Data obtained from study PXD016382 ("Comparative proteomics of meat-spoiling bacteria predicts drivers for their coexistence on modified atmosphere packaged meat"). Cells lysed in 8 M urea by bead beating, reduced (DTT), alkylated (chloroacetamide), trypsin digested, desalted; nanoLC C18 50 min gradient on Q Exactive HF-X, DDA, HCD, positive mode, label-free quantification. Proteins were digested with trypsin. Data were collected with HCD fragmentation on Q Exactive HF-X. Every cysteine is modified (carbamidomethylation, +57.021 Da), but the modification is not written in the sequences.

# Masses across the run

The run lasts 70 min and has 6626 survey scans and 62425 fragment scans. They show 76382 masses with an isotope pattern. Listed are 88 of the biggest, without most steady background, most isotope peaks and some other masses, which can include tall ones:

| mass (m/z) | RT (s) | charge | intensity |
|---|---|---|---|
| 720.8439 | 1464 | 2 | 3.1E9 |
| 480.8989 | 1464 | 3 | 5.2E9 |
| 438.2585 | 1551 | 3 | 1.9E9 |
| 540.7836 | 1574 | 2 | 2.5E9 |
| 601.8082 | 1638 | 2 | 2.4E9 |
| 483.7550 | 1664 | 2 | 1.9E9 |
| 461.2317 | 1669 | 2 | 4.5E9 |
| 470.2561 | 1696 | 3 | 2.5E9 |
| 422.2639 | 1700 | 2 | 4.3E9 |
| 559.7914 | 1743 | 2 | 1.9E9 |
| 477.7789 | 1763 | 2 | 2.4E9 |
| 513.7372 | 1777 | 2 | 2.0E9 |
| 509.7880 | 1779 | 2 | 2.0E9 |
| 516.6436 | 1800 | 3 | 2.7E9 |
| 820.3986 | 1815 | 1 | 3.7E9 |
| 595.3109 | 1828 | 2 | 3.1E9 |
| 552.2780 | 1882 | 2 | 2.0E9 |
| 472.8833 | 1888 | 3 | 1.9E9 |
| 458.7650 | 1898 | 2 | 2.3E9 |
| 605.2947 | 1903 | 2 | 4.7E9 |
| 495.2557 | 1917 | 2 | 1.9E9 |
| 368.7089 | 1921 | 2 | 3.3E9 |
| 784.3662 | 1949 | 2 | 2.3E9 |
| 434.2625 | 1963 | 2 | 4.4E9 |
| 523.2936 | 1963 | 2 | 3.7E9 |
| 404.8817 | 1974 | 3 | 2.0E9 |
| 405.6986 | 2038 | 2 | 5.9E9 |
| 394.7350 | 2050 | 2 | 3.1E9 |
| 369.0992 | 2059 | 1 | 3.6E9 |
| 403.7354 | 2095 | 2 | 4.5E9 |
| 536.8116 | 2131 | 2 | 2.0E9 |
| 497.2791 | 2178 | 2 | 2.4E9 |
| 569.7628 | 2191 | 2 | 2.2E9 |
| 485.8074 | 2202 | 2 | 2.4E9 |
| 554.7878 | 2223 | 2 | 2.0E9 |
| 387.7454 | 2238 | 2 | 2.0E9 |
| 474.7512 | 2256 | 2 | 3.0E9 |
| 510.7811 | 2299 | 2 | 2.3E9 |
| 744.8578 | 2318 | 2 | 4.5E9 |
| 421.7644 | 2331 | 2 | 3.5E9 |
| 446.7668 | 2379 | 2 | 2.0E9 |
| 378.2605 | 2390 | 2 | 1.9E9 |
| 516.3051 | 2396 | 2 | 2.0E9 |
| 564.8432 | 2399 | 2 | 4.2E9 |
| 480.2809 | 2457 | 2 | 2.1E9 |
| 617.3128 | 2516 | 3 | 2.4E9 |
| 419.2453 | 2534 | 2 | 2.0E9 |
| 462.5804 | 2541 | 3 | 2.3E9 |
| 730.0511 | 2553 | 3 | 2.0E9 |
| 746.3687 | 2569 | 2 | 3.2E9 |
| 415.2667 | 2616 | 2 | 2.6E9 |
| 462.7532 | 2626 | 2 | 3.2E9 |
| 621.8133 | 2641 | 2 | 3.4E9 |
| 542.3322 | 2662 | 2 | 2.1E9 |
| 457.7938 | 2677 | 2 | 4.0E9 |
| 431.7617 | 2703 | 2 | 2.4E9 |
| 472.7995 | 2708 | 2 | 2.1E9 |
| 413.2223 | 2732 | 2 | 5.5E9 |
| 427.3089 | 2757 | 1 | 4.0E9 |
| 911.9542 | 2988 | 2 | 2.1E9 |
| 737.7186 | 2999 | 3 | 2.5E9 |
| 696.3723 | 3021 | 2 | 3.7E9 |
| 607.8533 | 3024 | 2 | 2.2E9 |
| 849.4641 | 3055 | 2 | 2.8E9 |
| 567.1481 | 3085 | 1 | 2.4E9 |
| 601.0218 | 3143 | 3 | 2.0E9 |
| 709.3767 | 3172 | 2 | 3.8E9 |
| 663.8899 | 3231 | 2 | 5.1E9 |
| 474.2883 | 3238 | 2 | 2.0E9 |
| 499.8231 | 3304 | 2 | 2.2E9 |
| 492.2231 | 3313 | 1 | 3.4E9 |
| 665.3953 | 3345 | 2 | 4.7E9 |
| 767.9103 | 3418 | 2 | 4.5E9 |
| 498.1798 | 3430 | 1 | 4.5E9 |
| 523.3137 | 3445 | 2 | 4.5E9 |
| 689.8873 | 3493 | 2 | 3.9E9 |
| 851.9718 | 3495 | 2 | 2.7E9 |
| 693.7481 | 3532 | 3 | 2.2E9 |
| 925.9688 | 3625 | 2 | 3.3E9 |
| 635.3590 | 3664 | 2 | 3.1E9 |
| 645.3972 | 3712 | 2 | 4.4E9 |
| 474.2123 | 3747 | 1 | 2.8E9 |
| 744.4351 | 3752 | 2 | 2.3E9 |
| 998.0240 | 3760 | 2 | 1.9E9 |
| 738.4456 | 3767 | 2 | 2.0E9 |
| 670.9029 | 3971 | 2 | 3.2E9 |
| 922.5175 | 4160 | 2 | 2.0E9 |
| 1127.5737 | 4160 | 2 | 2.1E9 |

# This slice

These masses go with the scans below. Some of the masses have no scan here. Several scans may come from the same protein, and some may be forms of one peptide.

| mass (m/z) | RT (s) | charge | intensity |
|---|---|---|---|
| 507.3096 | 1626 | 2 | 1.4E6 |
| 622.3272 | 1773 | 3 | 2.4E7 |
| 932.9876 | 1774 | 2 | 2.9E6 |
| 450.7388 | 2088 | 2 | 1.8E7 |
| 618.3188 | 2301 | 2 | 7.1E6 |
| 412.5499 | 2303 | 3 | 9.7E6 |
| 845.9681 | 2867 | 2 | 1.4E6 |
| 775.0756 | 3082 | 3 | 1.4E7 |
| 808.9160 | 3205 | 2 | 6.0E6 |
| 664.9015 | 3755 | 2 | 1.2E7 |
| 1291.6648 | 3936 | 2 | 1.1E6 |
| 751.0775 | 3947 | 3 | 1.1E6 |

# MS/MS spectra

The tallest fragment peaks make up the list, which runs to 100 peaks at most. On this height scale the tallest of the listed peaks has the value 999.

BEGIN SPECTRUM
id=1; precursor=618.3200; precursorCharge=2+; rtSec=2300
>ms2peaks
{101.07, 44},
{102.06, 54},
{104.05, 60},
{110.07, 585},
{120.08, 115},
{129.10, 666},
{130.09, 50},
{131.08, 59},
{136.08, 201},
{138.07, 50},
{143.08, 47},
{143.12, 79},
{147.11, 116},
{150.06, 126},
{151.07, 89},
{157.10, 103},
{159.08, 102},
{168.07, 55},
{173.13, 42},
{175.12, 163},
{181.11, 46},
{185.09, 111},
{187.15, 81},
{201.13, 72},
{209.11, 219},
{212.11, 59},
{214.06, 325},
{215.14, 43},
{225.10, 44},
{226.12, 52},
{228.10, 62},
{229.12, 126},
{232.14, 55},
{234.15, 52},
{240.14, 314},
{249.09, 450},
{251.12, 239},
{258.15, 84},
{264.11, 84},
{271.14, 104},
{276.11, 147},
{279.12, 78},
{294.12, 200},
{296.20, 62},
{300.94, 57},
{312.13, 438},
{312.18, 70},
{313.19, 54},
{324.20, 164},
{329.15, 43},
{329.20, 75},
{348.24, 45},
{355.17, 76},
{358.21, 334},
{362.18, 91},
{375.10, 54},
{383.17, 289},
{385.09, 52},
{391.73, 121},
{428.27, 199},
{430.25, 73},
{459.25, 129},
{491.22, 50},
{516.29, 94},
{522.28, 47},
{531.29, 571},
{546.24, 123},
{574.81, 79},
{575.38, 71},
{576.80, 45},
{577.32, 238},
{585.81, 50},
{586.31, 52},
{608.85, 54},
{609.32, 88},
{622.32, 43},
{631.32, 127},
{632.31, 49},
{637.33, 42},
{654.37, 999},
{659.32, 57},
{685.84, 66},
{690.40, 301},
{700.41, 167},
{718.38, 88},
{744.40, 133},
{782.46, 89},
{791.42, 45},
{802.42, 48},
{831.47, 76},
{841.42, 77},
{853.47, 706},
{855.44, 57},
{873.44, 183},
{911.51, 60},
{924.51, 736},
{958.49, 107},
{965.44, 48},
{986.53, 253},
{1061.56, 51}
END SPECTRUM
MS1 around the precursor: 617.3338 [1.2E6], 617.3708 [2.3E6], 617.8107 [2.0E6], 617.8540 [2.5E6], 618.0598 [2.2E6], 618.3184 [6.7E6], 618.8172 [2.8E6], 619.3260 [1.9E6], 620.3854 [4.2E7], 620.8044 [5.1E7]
Fragment assignments: y(1) +R = 175.12; y(3) +GP = 329.20; y(4) +T = 430.25; y(5) +F = 577.32; y(6) +L = 690.40; y(7) +Y = 853.47; y(8) +A = 924.51; y(9) +H = 1061.56; y(9)^2+ = 531.29; y(10)^2+ +S = 574.81; b(3) +SSH = 312.13; b(4) +A = 383.17; b(5) +Y = 546.24; b(6) +L = 659.32; y(9)-H2O^2+ = 522.28; b(3)-H2O = 294.12; precursor-H2O^2+ = 609.32; Imm-H = 110.07; Imm-F = 120.08; Imm-Y = 136.08
First choice: SSHAYLFTGPR - confident
Protein: DNA-directed DNA polymerase (dnaX, A0AAW9KB33)
Likely co-fragmented peptide: TM[Oxidation]IELDGTPNK (2+), giving y(1) = 147.11; b(2) = 249.09; y(3) = 358.21; b(3) = 362.18; b(4) = 491.22; y(5) = 516.29; y(7) = 744.40; y(8) = 873.44; y(9) = 986.53

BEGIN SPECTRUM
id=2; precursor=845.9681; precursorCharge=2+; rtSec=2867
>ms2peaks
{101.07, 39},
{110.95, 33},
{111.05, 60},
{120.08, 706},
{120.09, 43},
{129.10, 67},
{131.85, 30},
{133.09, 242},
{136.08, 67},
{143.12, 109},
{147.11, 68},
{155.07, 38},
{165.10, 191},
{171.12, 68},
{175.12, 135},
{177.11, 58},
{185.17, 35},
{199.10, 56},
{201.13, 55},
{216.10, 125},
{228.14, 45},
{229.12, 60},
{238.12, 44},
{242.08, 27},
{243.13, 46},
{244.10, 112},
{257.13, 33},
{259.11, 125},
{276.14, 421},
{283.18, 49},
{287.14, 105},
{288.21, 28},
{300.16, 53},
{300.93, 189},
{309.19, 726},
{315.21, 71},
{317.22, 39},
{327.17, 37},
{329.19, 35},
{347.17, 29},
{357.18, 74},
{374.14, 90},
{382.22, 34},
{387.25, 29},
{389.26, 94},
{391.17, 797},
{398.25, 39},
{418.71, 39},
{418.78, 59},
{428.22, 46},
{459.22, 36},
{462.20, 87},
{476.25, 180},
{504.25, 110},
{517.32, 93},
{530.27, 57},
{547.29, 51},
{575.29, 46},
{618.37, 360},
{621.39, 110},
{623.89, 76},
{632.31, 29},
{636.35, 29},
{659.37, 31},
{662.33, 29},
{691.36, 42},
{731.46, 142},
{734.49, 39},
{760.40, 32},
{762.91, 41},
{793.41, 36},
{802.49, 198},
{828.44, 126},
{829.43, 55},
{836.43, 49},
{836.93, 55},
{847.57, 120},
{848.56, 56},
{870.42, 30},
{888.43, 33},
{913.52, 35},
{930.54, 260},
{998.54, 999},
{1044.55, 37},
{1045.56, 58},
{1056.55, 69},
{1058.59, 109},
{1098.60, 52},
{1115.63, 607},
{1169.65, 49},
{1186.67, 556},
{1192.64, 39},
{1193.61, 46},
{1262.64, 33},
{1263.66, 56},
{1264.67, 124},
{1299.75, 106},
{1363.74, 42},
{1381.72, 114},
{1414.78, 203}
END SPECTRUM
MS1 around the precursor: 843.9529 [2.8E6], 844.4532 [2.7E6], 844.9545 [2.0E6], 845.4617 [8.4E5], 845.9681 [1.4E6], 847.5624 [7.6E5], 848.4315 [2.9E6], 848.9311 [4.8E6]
Fragment assignments: y(1) +R = 175.12; y(2) +L = 288.21; y(3) +T = 389.26; y(4) +Q = 517.32; y(5) +T = 618.37; y(6) +I = 731.46; y(7) +A = 802.49; y(8) +Q = 930.54; y(10) +GQ = 1115.63; y(11) +A = 1186.67; y(12) +I = 1299.75; y(13) +D = 1414.78; b(2) +FQ = 276.14; b(3) +D = 391.17; b(4) +I = 504.25; b(5) +A = 575.29; b(6) +G = 632.31; b(8) +QQ = 888.43; y(8)-NH3 = 913.52; y(10)-NH3 = 1098.60; y(11)-NH3 = 1169.65; y(14)-H2O^2+ = 762.91; b(2)-NH3 = 259.11; b(3)-NH3 = 374.14; b(8)-H2O = 870.42; a(4) = 476.25; a(5) = 547.29; internal-DI-CO = 201.13; internal-QD-CO = 216.10; internal-DI = 229.12; internal-QD = 244.10; internal-DIA = 300.16; internal-QDI = 357.18; internal-QDIA = 428.22; Imm-Q = 101.07; Imm-F = 120.08
First choice: FQDIAGQQAITQTLR picked at isotope +1 - confident
Protein: DNA-directed DNA polymerase (dnaX, A0AAW9KB33)

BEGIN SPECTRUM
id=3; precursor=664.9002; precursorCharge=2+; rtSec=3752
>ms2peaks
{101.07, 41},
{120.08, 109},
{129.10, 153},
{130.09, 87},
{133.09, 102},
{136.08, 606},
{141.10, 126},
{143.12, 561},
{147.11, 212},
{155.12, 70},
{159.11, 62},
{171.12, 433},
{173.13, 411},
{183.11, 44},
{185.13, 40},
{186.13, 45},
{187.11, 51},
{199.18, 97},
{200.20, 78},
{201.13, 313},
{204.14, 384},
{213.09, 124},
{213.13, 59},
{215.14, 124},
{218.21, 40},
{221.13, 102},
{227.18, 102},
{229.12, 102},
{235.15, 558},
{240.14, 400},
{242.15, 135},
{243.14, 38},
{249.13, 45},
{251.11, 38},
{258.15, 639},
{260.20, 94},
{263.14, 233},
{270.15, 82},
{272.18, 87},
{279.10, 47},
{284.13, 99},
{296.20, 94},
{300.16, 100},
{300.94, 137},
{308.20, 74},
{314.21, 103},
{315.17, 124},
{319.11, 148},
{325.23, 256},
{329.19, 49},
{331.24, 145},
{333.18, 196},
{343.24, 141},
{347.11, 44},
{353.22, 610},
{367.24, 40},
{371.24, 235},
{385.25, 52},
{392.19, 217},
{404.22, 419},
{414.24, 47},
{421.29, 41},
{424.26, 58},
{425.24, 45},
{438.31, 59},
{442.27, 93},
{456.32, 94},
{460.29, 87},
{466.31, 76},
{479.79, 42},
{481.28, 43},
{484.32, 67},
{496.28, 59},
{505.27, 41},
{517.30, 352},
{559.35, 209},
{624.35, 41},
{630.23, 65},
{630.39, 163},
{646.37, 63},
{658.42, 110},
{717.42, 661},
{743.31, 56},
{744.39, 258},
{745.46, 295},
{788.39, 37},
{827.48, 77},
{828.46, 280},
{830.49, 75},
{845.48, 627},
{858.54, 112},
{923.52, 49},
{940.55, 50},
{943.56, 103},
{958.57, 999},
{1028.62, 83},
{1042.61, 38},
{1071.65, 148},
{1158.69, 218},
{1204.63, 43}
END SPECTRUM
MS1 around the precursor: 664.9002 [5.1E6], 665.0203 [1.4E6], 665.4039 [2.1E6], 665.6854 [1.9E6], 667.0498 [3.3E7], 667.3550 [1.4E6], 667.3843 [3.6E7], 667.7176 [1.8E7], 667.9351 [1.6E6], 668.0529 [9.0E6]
Fragment assignments: y(1) +K = 147.11; y(2) +G = 204.14; y(3) +E = 333.18; y(4) +A = 404.22; y(5) +L = 517.30; y(6) +I = 630.39; y(7) +S = 717.42; y(8) +Q = 845.48; y(9) +L = 958.57; y(9)^2+ = 479.79; y(10) +I = 1071.65; y(11) +S = 1158.69; b(2) +GL = 171.12; b(3) +S = 258.15; b(4) +I = 371.24; b(5) +L = 484.32; y(1)-H2O = 129.10; y(1)-NH3 = 130.09; y(2)-H2O = 186.13; y(2)-NH3 = 187.11; y(3)-H2O = 315.17; y(8)-H2O = 827.48; y(8)-NH3 = 828.46; y(8)-H2O^2+ = 414.24; b(3)-H2O = 240.14; b(4)-H2O = 353.22; b(5)-H2O = 466.31; a(2) = 143.12; a(4) = 343.24; a(5) = 456.32; internal-LS-CO = 173.13; internal-LS-H2O = 183.11; internal-LA = 185.13; internal-IL-CO = 199.18; internal-LS = 201.13; internal-IL = 227.18; internal-LQ = 242.15; internal-LSI-H2O = 296.20; internal-LSI = 314.21; internal-LQS = 329.19; internal-SILA = 385.25; internal-SILQ = 442.27; Imm-Q = 101.07
First choice: GLSILQSILAEGK - confident
Protein: DNA-directed DNA polymerase (dnaX, A0AAW9KB33)

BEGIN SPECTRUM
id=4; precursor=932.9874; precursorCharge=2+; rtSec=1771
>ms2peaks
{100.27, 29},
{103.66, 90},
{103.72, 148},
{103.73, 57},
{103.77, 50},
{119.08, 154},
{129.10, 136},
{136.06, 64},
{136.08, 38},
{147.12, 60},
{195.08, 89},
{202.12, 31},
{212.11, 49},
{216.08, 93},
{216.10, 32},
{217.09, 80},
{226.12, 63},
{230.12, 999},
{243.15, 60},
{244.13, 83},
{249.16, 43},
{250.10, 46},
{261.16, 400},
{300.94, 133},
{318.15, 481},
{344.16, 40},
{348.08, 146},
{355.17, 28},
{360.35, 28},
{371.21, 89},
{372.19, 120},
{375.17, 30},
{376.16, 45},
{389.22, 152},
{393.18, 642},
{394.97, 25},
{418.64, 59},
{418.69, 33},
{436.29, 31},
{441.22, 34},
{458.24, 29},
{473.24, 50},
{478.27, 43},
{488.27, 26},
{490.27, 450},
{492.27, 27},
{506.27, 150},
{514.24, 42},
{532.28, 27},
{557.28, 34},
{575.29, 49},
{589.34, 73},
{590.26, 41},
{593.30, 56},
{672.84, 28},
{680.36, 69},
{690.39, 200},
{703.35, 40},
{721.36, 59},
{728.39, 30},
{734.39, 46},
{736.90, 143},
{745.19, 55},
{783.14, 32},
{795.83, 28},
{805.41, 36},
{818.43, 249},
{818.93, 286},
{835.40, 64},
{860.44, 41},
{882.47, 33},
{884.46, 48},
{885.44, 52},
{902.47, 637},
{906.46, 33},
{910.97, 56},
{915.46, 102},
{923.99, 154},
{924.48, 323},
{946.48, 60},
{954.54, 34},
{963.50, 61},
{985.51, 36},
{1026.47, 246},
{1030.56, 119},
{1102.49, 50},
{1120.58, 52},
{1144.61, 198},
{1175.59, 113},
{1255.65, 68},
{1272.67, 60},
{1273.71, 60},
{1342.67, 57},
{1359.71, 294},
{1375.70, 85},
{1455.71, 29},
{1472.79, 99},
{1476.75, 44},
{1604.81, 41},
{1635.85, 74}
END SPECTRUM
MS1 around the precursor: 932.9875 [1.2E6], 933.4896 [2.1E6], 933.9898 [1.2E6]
Fragment assignments: y(1) +K = 147.12; y(2) +N = 261.16; y(3) +Q = 389.22; y(4) +T = 490.27; y(5) +V = 589.34; y(6) +T = 690.39; y(7) +D = 805.41; y(8) +P = 902.47; y(9) +K = 1030.56; y(10) +N = 1144.61; y(11) +Q = 1272.67; y(12) +S = 1359.71; y(12)^2+ = 680.36; y(13) +L = 1472.79; y(13)^2+ = 736.90; y(14) +Y = 1635.85; y(14)^2+ = 818.43; y(15)^2+ +Q = 882.47; b(2) +TQ = 230.12; b(3) +Y = 393.18; b(4) +L = 506.27; b(5) +S = 593.30; b(6) +Q = 721.36; b(7) +N = 835.40; b(8) +K = 963.50; b(10) +PD = 1175.59; b(12) +TV = 1375.70; b(13) +T = 1476.75; b(14) +Q = 1604.81; y(1)-H2O = 129.10; y(2)-H2O = 243.15; y(2)-NH3 = 244.13; y(3)-H2O = 371.21; y(3)-NH3 = 372.19; y(4)-NH3 = 473.24; y(8)-H2O = 884.46; y(8)-NH3 = 885.44; y(11)-NH3 = 1255.65; y(12)-NH3 = 1342.67; y(13)-NH3^2+ = 728.39; b(2)-H2O = 212.11; b(3)-H2O = 375.17; b(3)-NH3 = 376.16; b(5)-H2O = 575.29; b(6)-H2O = 703.35; b(8)-NH3 = 946.48; a(2) = 202.12; a(4) = 478.27; precursor-H2O^2+ = 923.99; precursor-NH3^2+ = 924.48; internal-TQN = 344.16; internal-SQNK = 458.24; Imm-Y = 136.08; y(14)^2+ 13C = 818.93
First choice: TQYLSQNKPDTVTQNK - confident
Protein: DNA-directed DNA polymerase (dnaX, A0AAW9KB33)

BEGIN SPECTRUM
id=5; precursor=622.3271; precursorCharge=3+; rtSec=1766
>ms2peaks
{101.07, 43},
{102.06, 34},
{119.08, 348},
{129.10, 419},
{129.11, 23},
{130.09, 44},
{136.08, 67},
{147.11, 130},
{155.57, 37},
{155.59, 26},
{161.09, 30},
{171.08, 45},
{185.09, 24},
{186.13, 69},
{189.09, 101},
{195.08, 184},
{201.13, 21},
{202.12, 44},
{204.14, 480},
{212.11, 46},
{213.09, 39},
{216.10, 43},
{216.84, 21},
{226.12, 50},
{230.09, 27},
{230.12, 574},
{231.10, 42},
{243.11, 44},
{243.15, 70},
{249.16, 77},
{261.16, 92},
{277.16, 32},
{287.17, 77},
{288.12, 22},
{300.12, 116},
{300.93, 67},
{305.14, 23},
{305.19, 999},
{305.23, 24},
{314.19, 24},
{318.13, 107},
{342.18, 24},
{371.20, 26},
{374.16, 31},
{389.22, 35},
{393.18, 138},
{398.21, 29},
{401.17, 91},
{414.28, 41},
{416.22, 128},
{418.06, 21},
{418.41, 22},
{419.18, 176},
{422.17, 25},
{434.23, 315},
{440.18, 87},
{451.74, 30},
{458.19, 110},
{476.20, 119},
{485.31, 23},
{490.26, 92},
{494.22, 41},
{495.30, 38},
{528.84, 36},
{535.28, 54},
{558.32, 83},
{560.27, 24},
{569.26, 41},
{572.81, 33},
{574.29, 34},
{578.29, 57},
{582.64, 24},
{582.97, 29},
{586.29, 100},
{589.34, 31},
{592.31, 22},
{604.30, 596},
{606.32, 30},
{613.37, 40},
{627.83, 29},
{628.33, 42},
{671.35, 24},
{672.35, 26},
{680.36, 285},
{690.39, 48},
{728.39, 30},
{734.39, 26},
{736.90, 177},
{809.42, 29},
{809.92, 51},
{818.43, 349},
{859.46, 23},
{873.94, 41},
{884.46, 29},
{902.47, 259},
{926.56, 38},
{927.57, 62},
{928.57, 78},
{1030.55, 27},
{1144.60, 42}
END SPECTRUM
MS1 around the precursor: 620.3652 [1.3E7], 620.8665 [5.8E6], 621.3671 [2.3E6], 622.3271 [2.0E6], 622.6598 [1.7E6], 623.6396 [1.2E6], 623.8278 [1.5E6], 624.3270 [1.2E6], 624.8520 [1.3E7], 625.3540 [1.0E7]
The same neutral mass as scan 4, in a different charge state and at about the same time. The peaks in common include that scan's y(5), y(6), y(8), y(9), y(10), y(12)^2+, y(13)^2+ and y(14)^2+.
Fragment assignments: y(1) +K = 147.11; y(2) +N = 261.16; y(3) +Q = 389.22; y(4) +T = 490.26; y(5) +V = 589.34; y(6) +T = 690.39; y(8) +PD = 902.47; y(8)^2+ = 451.74; y(9) +K = 1030.55; y(10) +N = 1144.60; y(10)^2+ = 572.81; y(12)^2+ +SQ = 680.36; y(13)^2+ +L = 736.90; y(14)^2+ +Y = 818.43; b(2) +TQ = 230.12; b(3) +Y = 393.18; y(1)-H2O = 129.10; y(1)-NH3 = 130.09; y(2)-H2O = 243.15; y(8)-H2O = 884.46; y(11)-H2O^2+ = 627.83; y(11)-NH3^2+ = 628.33; y(12)-H2O^2+ = 671.35; y(14)-H2O^2+ = 809.42; y(14)-NH3^2+ = 809.92; y(15)-NH3^2+ = 873.94; b(2)-H2O = 212.11; b(2)-NH3 = 213.09; a(2) = 202.12; Imm-Q = 101.07; Imm-Y = 136.08
First choice: TQYLSQNKPDTVTQNK - confident
Protein: DNA-directed DNA polymerase (dnaX, A0AAW9KB33)

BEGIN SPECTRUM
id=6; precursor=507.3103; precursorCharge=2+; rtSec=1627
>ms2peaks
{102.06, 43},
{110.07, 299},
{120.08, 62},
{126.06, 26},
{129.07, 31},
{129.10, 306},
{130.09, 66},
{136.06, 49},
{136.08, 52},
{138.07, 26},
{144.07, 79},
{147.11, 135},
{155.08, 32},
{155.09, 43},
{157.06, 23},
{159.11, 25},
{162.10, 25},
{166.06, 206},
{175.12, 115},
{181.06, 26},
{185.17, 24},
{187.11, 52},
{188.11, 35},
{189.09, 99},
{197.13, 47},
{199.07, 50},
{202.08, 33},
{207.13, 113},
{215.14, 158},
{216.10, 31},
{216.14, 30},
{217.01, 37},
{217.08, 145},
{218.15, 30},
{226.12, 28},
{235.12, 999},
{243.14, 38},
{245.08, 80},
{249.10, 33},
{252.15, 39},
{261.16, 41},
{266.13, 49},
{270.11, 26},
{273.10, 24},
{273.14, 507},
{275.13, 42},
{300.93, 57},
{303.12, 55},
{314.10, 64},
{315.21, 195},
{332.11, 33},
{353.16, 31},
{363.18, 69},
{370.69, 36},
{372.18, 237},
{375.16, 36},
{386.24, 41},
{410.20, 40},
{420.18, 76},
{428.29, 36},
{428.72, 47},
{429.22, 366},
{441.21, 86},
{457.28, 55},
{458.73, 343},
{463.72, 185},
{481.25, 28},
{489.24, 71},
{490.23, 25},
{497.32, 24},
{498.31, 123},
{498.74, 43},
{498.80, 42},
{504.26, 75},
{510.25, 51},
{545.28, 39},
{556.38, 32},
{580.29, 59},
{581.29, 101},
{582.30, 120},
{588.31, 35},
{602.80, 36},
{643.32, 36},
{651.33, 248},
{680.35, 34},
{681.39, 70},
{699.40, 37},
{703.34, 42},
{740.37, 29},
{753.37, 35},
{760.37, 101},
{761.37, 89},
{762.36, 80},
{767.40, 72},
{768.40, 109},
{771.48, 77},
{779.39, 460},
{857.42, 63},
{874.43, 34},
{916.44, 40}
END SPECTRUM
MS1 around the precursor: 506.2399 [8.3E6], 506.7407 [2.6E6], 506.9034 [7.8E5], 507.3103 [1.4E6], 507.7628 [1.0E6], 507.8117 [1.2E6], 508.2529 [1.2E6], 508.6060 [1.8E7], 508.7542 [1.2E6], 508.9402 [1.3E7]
Fragment assignments: y(1) +K = 147.11; y(2) +A = 218.15; y(3) +P = 315.21; y(4) +I = 428.29; y(5) +K = 556.38; y(7) +SQ = 771.48; y(7)^2+ = 386.24; b(2) +EL = 243.14; b(6) = 699.40; y(1)-H2O = 129.10; y(1)-NH3 = 130.09; b(4)-NH3 = 441.21; b(6)-H2O = 681.39; a(1) = 102.06; a(2) = 215.14; precursor-H2O^2+ = 498.31; precursor-NH3^2+ = 498.80
First choice: ELSQKIPAK - probable
Protein: DNA-directed DNA polymerase (dnaX, A0AAW9KB33)

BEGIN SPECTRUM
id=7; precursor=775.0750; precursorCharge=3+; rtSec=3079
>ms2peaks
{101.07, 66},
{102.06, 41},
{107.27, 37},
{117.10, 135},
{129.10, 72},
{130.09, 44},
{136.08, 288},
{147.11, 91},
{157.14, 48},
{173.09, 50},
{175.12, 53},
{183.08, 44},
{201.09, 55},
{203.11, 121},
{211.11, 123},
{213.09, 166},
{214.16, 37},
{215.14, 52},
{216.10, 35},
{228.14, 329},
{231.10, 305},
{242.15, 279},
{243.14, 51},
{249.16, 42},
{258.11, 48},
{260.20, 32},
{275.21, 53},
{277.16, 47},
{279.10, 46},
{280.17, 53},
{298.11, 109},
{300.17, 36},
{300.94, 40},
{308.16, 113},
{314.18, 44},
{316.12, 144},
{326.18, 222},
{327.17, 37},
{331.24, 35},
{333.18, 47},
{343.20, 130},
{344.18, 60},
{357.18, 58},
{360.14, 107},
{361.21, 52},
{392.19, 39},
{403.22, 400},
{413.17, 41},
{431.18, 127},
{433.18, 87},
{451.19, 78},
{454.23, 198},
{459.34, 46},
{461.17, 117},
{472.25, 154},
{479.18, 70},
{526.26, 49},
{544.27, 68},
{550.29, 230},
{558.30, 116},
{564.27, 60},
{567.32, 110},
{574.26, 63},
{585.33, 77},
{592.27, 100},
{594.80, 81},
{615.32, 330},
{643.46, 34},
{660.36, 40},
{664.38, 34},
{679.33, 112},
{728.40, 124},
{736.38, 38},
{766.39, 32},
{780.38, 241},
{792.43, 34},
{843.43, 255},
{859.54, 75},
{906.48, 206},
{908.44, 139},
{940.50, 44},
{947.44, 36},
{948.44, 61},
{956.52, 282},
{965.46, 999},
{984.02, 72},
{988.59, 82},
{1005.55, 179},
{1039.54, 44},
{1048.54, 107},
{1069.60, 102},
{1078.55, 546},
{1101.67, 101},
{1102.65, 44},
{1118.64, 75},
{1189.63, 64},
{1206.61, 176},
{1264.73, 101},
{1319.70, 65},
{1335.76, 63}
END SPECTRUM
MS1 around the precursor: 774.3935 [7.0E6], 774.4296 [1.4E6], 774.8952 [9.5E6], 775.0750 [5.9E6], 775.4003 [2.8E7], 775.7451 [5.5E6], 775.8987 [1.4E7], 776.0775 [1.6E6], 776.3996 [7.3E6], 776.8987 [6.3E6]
Fragment assignments: y(1) +K = 147.11; y(2) +K = 275.21; y(4) +AL = 459.34; y(6) +LA = 643.46; y(8) +SE = 859.54; y(9) +E = 988.59; y(10) +L = 1101.67; y(11) +Y = 1264.73; y(12) +A = 1335.76; y(18)^2+ = 940.50; y(19)^2+ +S = 984.02; y(20)^2+ +E = 1048.54; b(2) +VQ = 228.14; b(3) +E = 357.18; y(1)-H2O = 129.10; y(1)-NH3 = 130.09; y(20)-H2O^2+ = 1039.54; b(2)-NH3 = 211.11; Imm-Q = 101.07; Imm-E = 102.06; Imm-Y = 136.08
First choice: VQESSGNANTAYLESELAALKK - probable
Protein: DNA-directed DNA polymerase (dnaX, A0AAW9KB33)
Likely co-fragmented peptide: ETLQLGQTEFPMR (2+), giving y(1) = 175.12; b(2) = 231.10; b(3) = 344.18; y(3) = 403.22; b(4) = 472.25; y(4) = 550.29; b(5) = 585.33; y(5) = 679.33; y(6) = 780.38; y(7) = 908.44; y(8) = 965.46; y(9) = 1078.55; y(10) = 1206.61; y(11) = 1319.70

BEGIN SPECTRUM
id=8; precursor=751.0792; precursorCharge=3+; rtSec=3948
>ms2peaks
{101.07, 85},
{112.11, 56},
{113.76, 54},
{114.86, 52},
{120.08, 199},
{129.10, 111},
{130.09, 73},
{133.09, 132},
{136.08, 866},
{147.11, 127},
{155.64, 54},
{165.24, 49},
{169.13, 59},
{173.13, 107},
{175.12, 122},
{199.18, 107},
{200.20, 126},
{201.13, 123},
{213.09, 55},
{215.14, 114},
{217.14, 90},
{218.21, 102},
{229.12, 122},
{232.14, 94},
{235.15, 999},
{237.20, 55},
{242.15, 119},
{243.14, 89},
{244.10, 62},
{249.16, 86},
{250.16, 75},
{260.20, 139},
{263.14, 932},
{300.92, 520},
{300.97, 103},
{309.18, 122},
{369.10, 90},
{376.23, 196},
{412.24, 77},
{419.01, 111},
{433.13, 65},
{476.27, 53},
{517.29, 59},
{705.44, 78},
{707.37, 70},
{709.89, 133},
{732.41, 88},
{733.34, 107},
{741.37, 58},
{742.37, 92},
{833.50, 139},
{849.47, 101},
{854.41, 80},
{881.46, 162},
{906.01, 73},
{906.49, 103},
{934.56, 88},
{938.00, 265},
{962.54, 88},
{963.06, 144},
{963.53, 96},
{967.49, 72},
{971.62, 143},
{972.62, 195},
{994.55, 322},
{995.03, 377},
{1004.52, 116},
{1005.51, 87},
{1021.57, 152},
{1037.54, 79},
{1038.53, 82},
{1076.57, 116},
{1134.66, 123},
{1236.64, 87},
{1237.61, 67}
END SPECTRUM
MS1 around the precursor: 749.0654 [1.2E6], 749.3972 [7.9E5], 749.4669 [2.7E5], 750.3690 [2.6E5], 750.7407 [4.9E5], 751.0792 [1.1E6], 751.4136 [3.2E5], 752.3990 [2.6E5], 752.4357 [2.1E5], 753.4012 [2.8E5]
Fragment assignments: y(1) +K = 147.11; y(2) +L = 260.20; y(6) = 705.44; y(8) +GA = 833.50; y(10) +ST = 1021.57; y(11) +L = 1134.66; y(16)^2+ = 881.46; y(17)^2+ +I = 938.00; y(18)^2+ +I = 994.55; b(2) +VY = 263.14; b(3) +I = 376.23; y(1)-H2O = 129.10; y(1)-NH3 = 130.09; y(18)-CH4SO^2+ = 962.54; a(2) = 235.15; internal-LS-CO = 173.13; internal-LS = 201.13; internal-ID = 229.12; Imm-F = 120.08; Imm-Y = 136.08
First choice: VYIIDEVHM[Oxidation]LSTGAFNALLK picked at isotope +1 - probable
Protein: DNA-directed DNA polymerase (dnaX, A0AAW9KB33)

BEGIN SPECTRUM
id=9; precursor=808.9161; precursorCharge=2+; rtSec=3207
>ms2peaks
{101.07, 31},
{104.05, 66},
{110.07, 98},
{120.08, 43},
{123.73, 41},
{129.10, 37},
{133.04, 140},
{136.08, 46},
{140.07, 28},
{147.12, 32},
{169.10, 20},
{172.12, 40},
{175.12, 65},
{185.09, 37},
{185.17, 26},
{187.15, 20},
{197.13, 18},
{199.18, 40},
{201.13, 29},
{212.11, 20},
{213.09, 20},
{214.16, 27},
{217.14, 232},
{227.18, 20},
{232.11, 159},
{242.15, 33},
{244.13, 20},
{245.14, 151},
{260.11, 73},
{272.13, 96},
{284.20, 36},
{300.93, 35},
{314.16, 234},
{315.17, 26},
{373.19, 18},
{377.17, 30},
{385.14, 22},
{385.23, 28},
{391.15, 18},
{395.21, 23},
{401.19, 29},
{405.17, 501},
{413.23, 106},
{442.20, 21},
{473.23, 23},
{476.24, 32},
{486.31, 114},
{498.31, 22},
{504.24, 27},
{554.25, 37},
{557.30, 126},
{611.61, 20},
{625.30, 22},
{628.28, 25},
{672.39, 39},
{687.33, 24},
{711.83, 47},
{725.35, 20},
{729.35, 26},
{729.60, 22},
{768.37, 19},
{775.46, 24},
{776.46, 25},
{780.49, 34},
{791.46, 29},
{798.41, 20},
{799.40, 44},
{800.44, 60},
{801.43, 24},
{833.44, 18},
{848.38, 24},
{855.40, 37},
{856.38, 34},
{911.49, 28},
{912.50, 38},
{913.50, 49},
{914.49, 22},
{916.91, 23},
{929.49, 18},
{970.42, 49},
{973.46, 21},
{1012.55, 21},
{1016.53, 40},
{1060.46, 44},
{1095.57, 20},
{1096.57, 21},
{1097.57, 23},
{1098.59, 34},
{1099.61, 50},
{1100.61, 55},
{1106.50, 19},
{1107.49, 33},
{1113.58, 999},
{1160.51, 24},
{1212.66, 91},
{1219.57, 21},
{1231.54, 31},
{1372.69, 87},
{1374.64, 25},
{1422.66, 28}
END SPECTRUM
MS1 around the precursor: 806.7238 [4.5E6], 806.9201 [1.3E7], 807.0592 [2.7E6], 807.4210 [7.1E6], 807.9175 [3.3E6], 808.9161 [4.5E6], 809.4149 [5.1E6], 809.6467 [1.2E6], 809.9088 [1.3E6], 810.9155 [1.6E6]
Fragment assignments: y(1) +R = 175.12; y(4) +PTI = 486.31; y(5) +W = 672.39; y(7) +EQ = 929.49; y(8) +S = 1016.53; y(9) +P = 1113.58; y(9)^2+ = 557.30; y(10) +V = 1212.66; y(11) +C = 1372.69; b(2) +MI = 245.14; b(3) +C = 405.17; b(4) +V = 504.24; y(7)-H2O = 911.49; y(9)-H2O = 1095.57; y(9)-NH3 = 1096.57; a(2) = 217.14; a(3) = 377.17; a(4) = 476.24; internal-PS = 185.09; internal-VP = 197.13; internal-CV-CO = 232.11; internal-CV = 260.11; internal-ICV = 373.19; internal-PSEQ = 442.20; Imm-Q = 101.07; Imm-M = 104.05; Imm-C(cam) = 133.04; y(9)-NH3 13C = 1097.57
First choice: MICVPSEQWPTIR - probable
Protein: DNA-directed DNA polymerase (dnaX, A0AAW9KB33)

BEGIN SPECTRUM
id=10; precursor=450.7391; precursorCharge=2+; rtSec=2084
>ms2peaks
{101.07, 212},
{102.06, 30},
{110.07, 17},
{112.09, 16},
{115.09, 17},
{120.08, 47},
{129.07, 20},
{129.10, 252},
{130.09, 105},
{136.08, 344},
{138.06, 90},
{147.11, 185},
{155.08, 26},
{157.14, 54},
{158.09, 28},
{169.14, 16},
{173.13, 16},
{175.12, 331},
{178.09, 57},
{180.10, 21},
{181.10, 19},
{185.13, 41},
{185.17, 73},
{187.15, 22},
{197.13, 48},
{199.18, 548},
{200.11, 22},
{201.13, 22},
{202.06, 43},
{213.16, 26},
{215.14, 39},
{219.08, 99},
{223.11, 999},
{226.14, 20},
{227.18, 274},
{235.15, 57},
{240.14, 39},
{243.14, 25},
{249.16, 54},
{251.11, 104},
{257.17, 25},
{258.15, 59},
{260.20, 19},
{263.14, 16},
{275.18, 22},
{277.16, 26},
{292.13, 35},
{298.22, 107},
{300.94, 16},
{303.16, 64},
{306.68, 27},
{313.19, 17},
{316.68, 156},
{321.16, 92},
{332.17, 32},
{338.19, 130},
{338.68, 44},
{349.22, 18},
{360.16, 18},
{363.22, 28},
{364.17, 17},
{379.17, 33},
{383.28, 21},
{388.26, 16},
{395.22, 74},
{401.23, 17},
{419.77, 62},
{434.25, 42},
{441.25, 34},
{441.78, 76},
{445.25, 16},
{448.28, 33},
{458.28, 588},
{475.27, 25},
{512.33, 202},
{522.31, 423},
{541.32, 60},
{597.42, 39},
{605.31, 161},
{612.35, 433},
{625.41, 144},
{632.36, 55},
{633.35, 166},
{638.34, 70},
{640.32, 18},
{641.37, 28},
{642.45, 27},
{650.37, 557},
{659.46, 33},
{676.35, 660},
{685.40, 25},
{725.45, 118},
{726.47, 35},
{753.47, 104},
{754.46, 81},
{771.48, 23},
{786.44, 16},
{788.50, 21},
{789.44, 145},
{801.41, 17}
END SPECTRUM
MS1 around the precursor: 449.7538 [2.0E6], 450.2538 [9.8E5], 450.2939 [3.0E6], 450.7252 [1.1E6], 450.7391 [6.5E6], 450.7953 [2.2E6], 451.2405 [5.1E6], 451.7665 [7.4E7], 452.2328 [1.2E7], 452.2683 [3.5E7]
Fragment assignments: y(1) +R = 175.12; y(2) +Y = 338.19; y(4) +AL = 522.31; y(5) +Q = 650.37; b(2) +SY = 251.11; b(3) +Q = 379.17; y(1)-NH3 = 158.09; y(2)-NH3 = 321.16; y(3)-NH3 = 434.25; y(5)-NH3 = 633.35; a(2) = 223.11; internal-QAL = 313.19; Imm-Q = 101.07; Imm-R-NH3 = 112.09; Imm-Y = 136.08
First choice: SYQALYR - probable
Protein: DNA-directed DNA polymerase (dnaX, A0AAW9KB33)
Likely co-fragmented peptide: RLLELQK (2+), giving y(1) = 147.11; y(2) = 275.18; b(3) = 383.28; y(3) = 388.26; b(4) = 512.33; b(5) = 625.41; b(6) = 753.47

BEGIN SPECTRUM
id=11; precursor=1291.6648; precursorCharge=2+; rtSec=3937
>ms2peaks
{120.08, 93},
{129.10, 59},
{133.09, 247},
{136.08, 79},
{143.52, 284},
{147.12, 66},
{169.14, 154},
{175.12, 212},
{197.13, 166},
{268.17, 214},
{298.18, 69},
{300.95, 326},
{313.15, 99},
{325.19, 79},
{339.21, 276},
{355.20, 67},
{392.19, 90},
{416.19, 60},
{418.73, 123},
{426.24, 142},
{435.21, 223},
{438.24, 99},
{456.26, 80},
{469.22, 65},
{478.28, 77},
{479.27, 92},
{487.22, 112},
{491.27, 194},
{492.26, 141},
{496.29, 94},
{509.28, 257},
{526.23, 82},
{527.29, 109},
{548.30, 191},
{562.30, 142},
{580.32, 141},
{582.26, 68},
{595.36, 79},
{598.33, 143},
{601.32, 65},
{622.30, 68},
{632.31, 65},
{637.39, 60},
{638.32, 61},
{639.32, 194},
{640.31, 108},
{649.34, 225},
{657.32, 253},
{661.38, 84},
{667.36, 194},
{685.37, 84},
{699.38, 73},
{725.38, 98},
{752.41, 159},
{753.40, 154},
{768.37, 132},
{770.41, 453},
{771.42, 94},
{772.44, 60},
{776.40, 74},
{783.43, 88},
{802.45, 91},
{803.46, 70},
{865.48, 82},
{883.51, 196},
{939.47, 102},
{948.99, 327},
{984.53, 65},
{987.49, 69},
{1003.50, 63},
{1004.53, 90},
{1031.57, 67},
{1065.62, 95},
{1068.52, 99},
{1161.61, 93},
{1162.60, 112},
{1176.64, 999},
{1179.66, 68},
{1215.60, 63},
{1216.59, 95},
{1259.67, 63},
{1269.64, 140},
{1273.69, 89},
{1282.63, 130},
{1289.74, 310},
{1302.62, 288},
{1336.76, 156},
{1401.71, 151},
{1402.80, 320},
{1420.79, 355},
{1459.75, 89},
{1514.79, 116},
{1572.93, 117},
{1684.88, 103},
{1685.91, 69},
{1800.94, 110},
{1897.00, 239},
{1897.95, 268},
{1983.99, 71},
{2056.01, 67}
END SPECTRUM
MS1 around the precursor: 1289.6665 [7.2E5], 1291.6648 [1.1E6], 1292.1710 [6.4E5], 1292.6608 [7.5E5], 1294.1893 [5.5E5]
Fragment assignments: y(1) +K = 147.12; y(3) +CQ = 435.21; y(4) +L = 548.30; y(5) +I = 661.38; y(6) +D = 776.40; y(7) +Y = 939.47; y(8) +E = 1068.52; y(9) +F = 1215.60; y(10) +S = 1302.62; y(11) +V = 1401.71; y(12) +I = 1514.79; y(14) +GL = 1684.88; y(16) +PN[Deamidated] = 1897.00; y(16)^2+ = 948.99; y(17) +S = 1983.99; y(21)^2+ = 1161.61; b(5) = 456.26; b(6) +A = 527.29; b(7) +A = 598.33; b(8) +S = 685.37; y(1)-H2O = 129.10; b(5)-H2O = 438.24; b(6)-H2O = 509.28; b(7)-H2O = 580.32; b(8)-H2O = 667.36; precursor-NH3^2+ = 1282.63; Imm-F = 120.08; Imm-Y = 136.08
First choice: ASTPVAASPN[Deamidated]GLIVSFEYDILCQK picked at isotope +1 - probable
Protein: DNA-directed DNA polymerase (dnaX, A0AAW9KB33)

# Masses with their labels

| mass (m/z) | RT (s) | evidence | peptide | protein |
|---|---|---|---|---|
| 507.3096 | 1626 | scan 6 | ELSQKIPAK | dnaX |
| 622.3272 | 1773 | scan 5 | TQYLSQNKPDTVTQNK | dnaX |
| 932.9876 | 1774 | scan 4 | TQYLSQNKPDTVTQNK | dnaX |
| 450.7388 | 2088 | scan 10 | SYQALYR | dnaX |
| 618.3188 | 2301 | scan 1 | SSHAYLFTGPR | dnaX |
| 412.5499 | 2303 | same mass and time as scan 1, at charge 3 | SSHAYLFTGPR | dnaX |
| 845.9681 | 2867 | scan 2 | FQDIAGQQAITQTLR picked at isotope +1 | dnaX |
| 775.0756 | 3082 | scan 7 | VQESSGNANTAYLESELAALKK | dnaX |
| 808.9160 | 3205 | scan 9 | MICVPSEQWPTIR | dnaX |
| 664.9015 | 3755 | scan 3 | GLSILQSILAEGK | dnaX |
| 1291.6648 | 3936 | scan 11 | ASTPVAASPN[Deamidated]GLIVSFEYDILCQK picked at isotope +1 | dnaX |
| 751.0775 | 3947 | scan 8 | VYIIDEVHM[Oxidation]LSTGAFNALLK picked at isotope +1 | dnaX |

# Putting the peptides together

- Scans 1, 2, 3, 4, 5, 6, 7, 8, 9, 10 and 11: 10 peptides of DNA-directed DNA polymerase (dnaX, A0AAW9KB33). These scans cover residues 2-8, 15-29, 37-47, 122-141, 264-276, 316-324, 379-400, 474-497 and 522-550 of its 628 residues.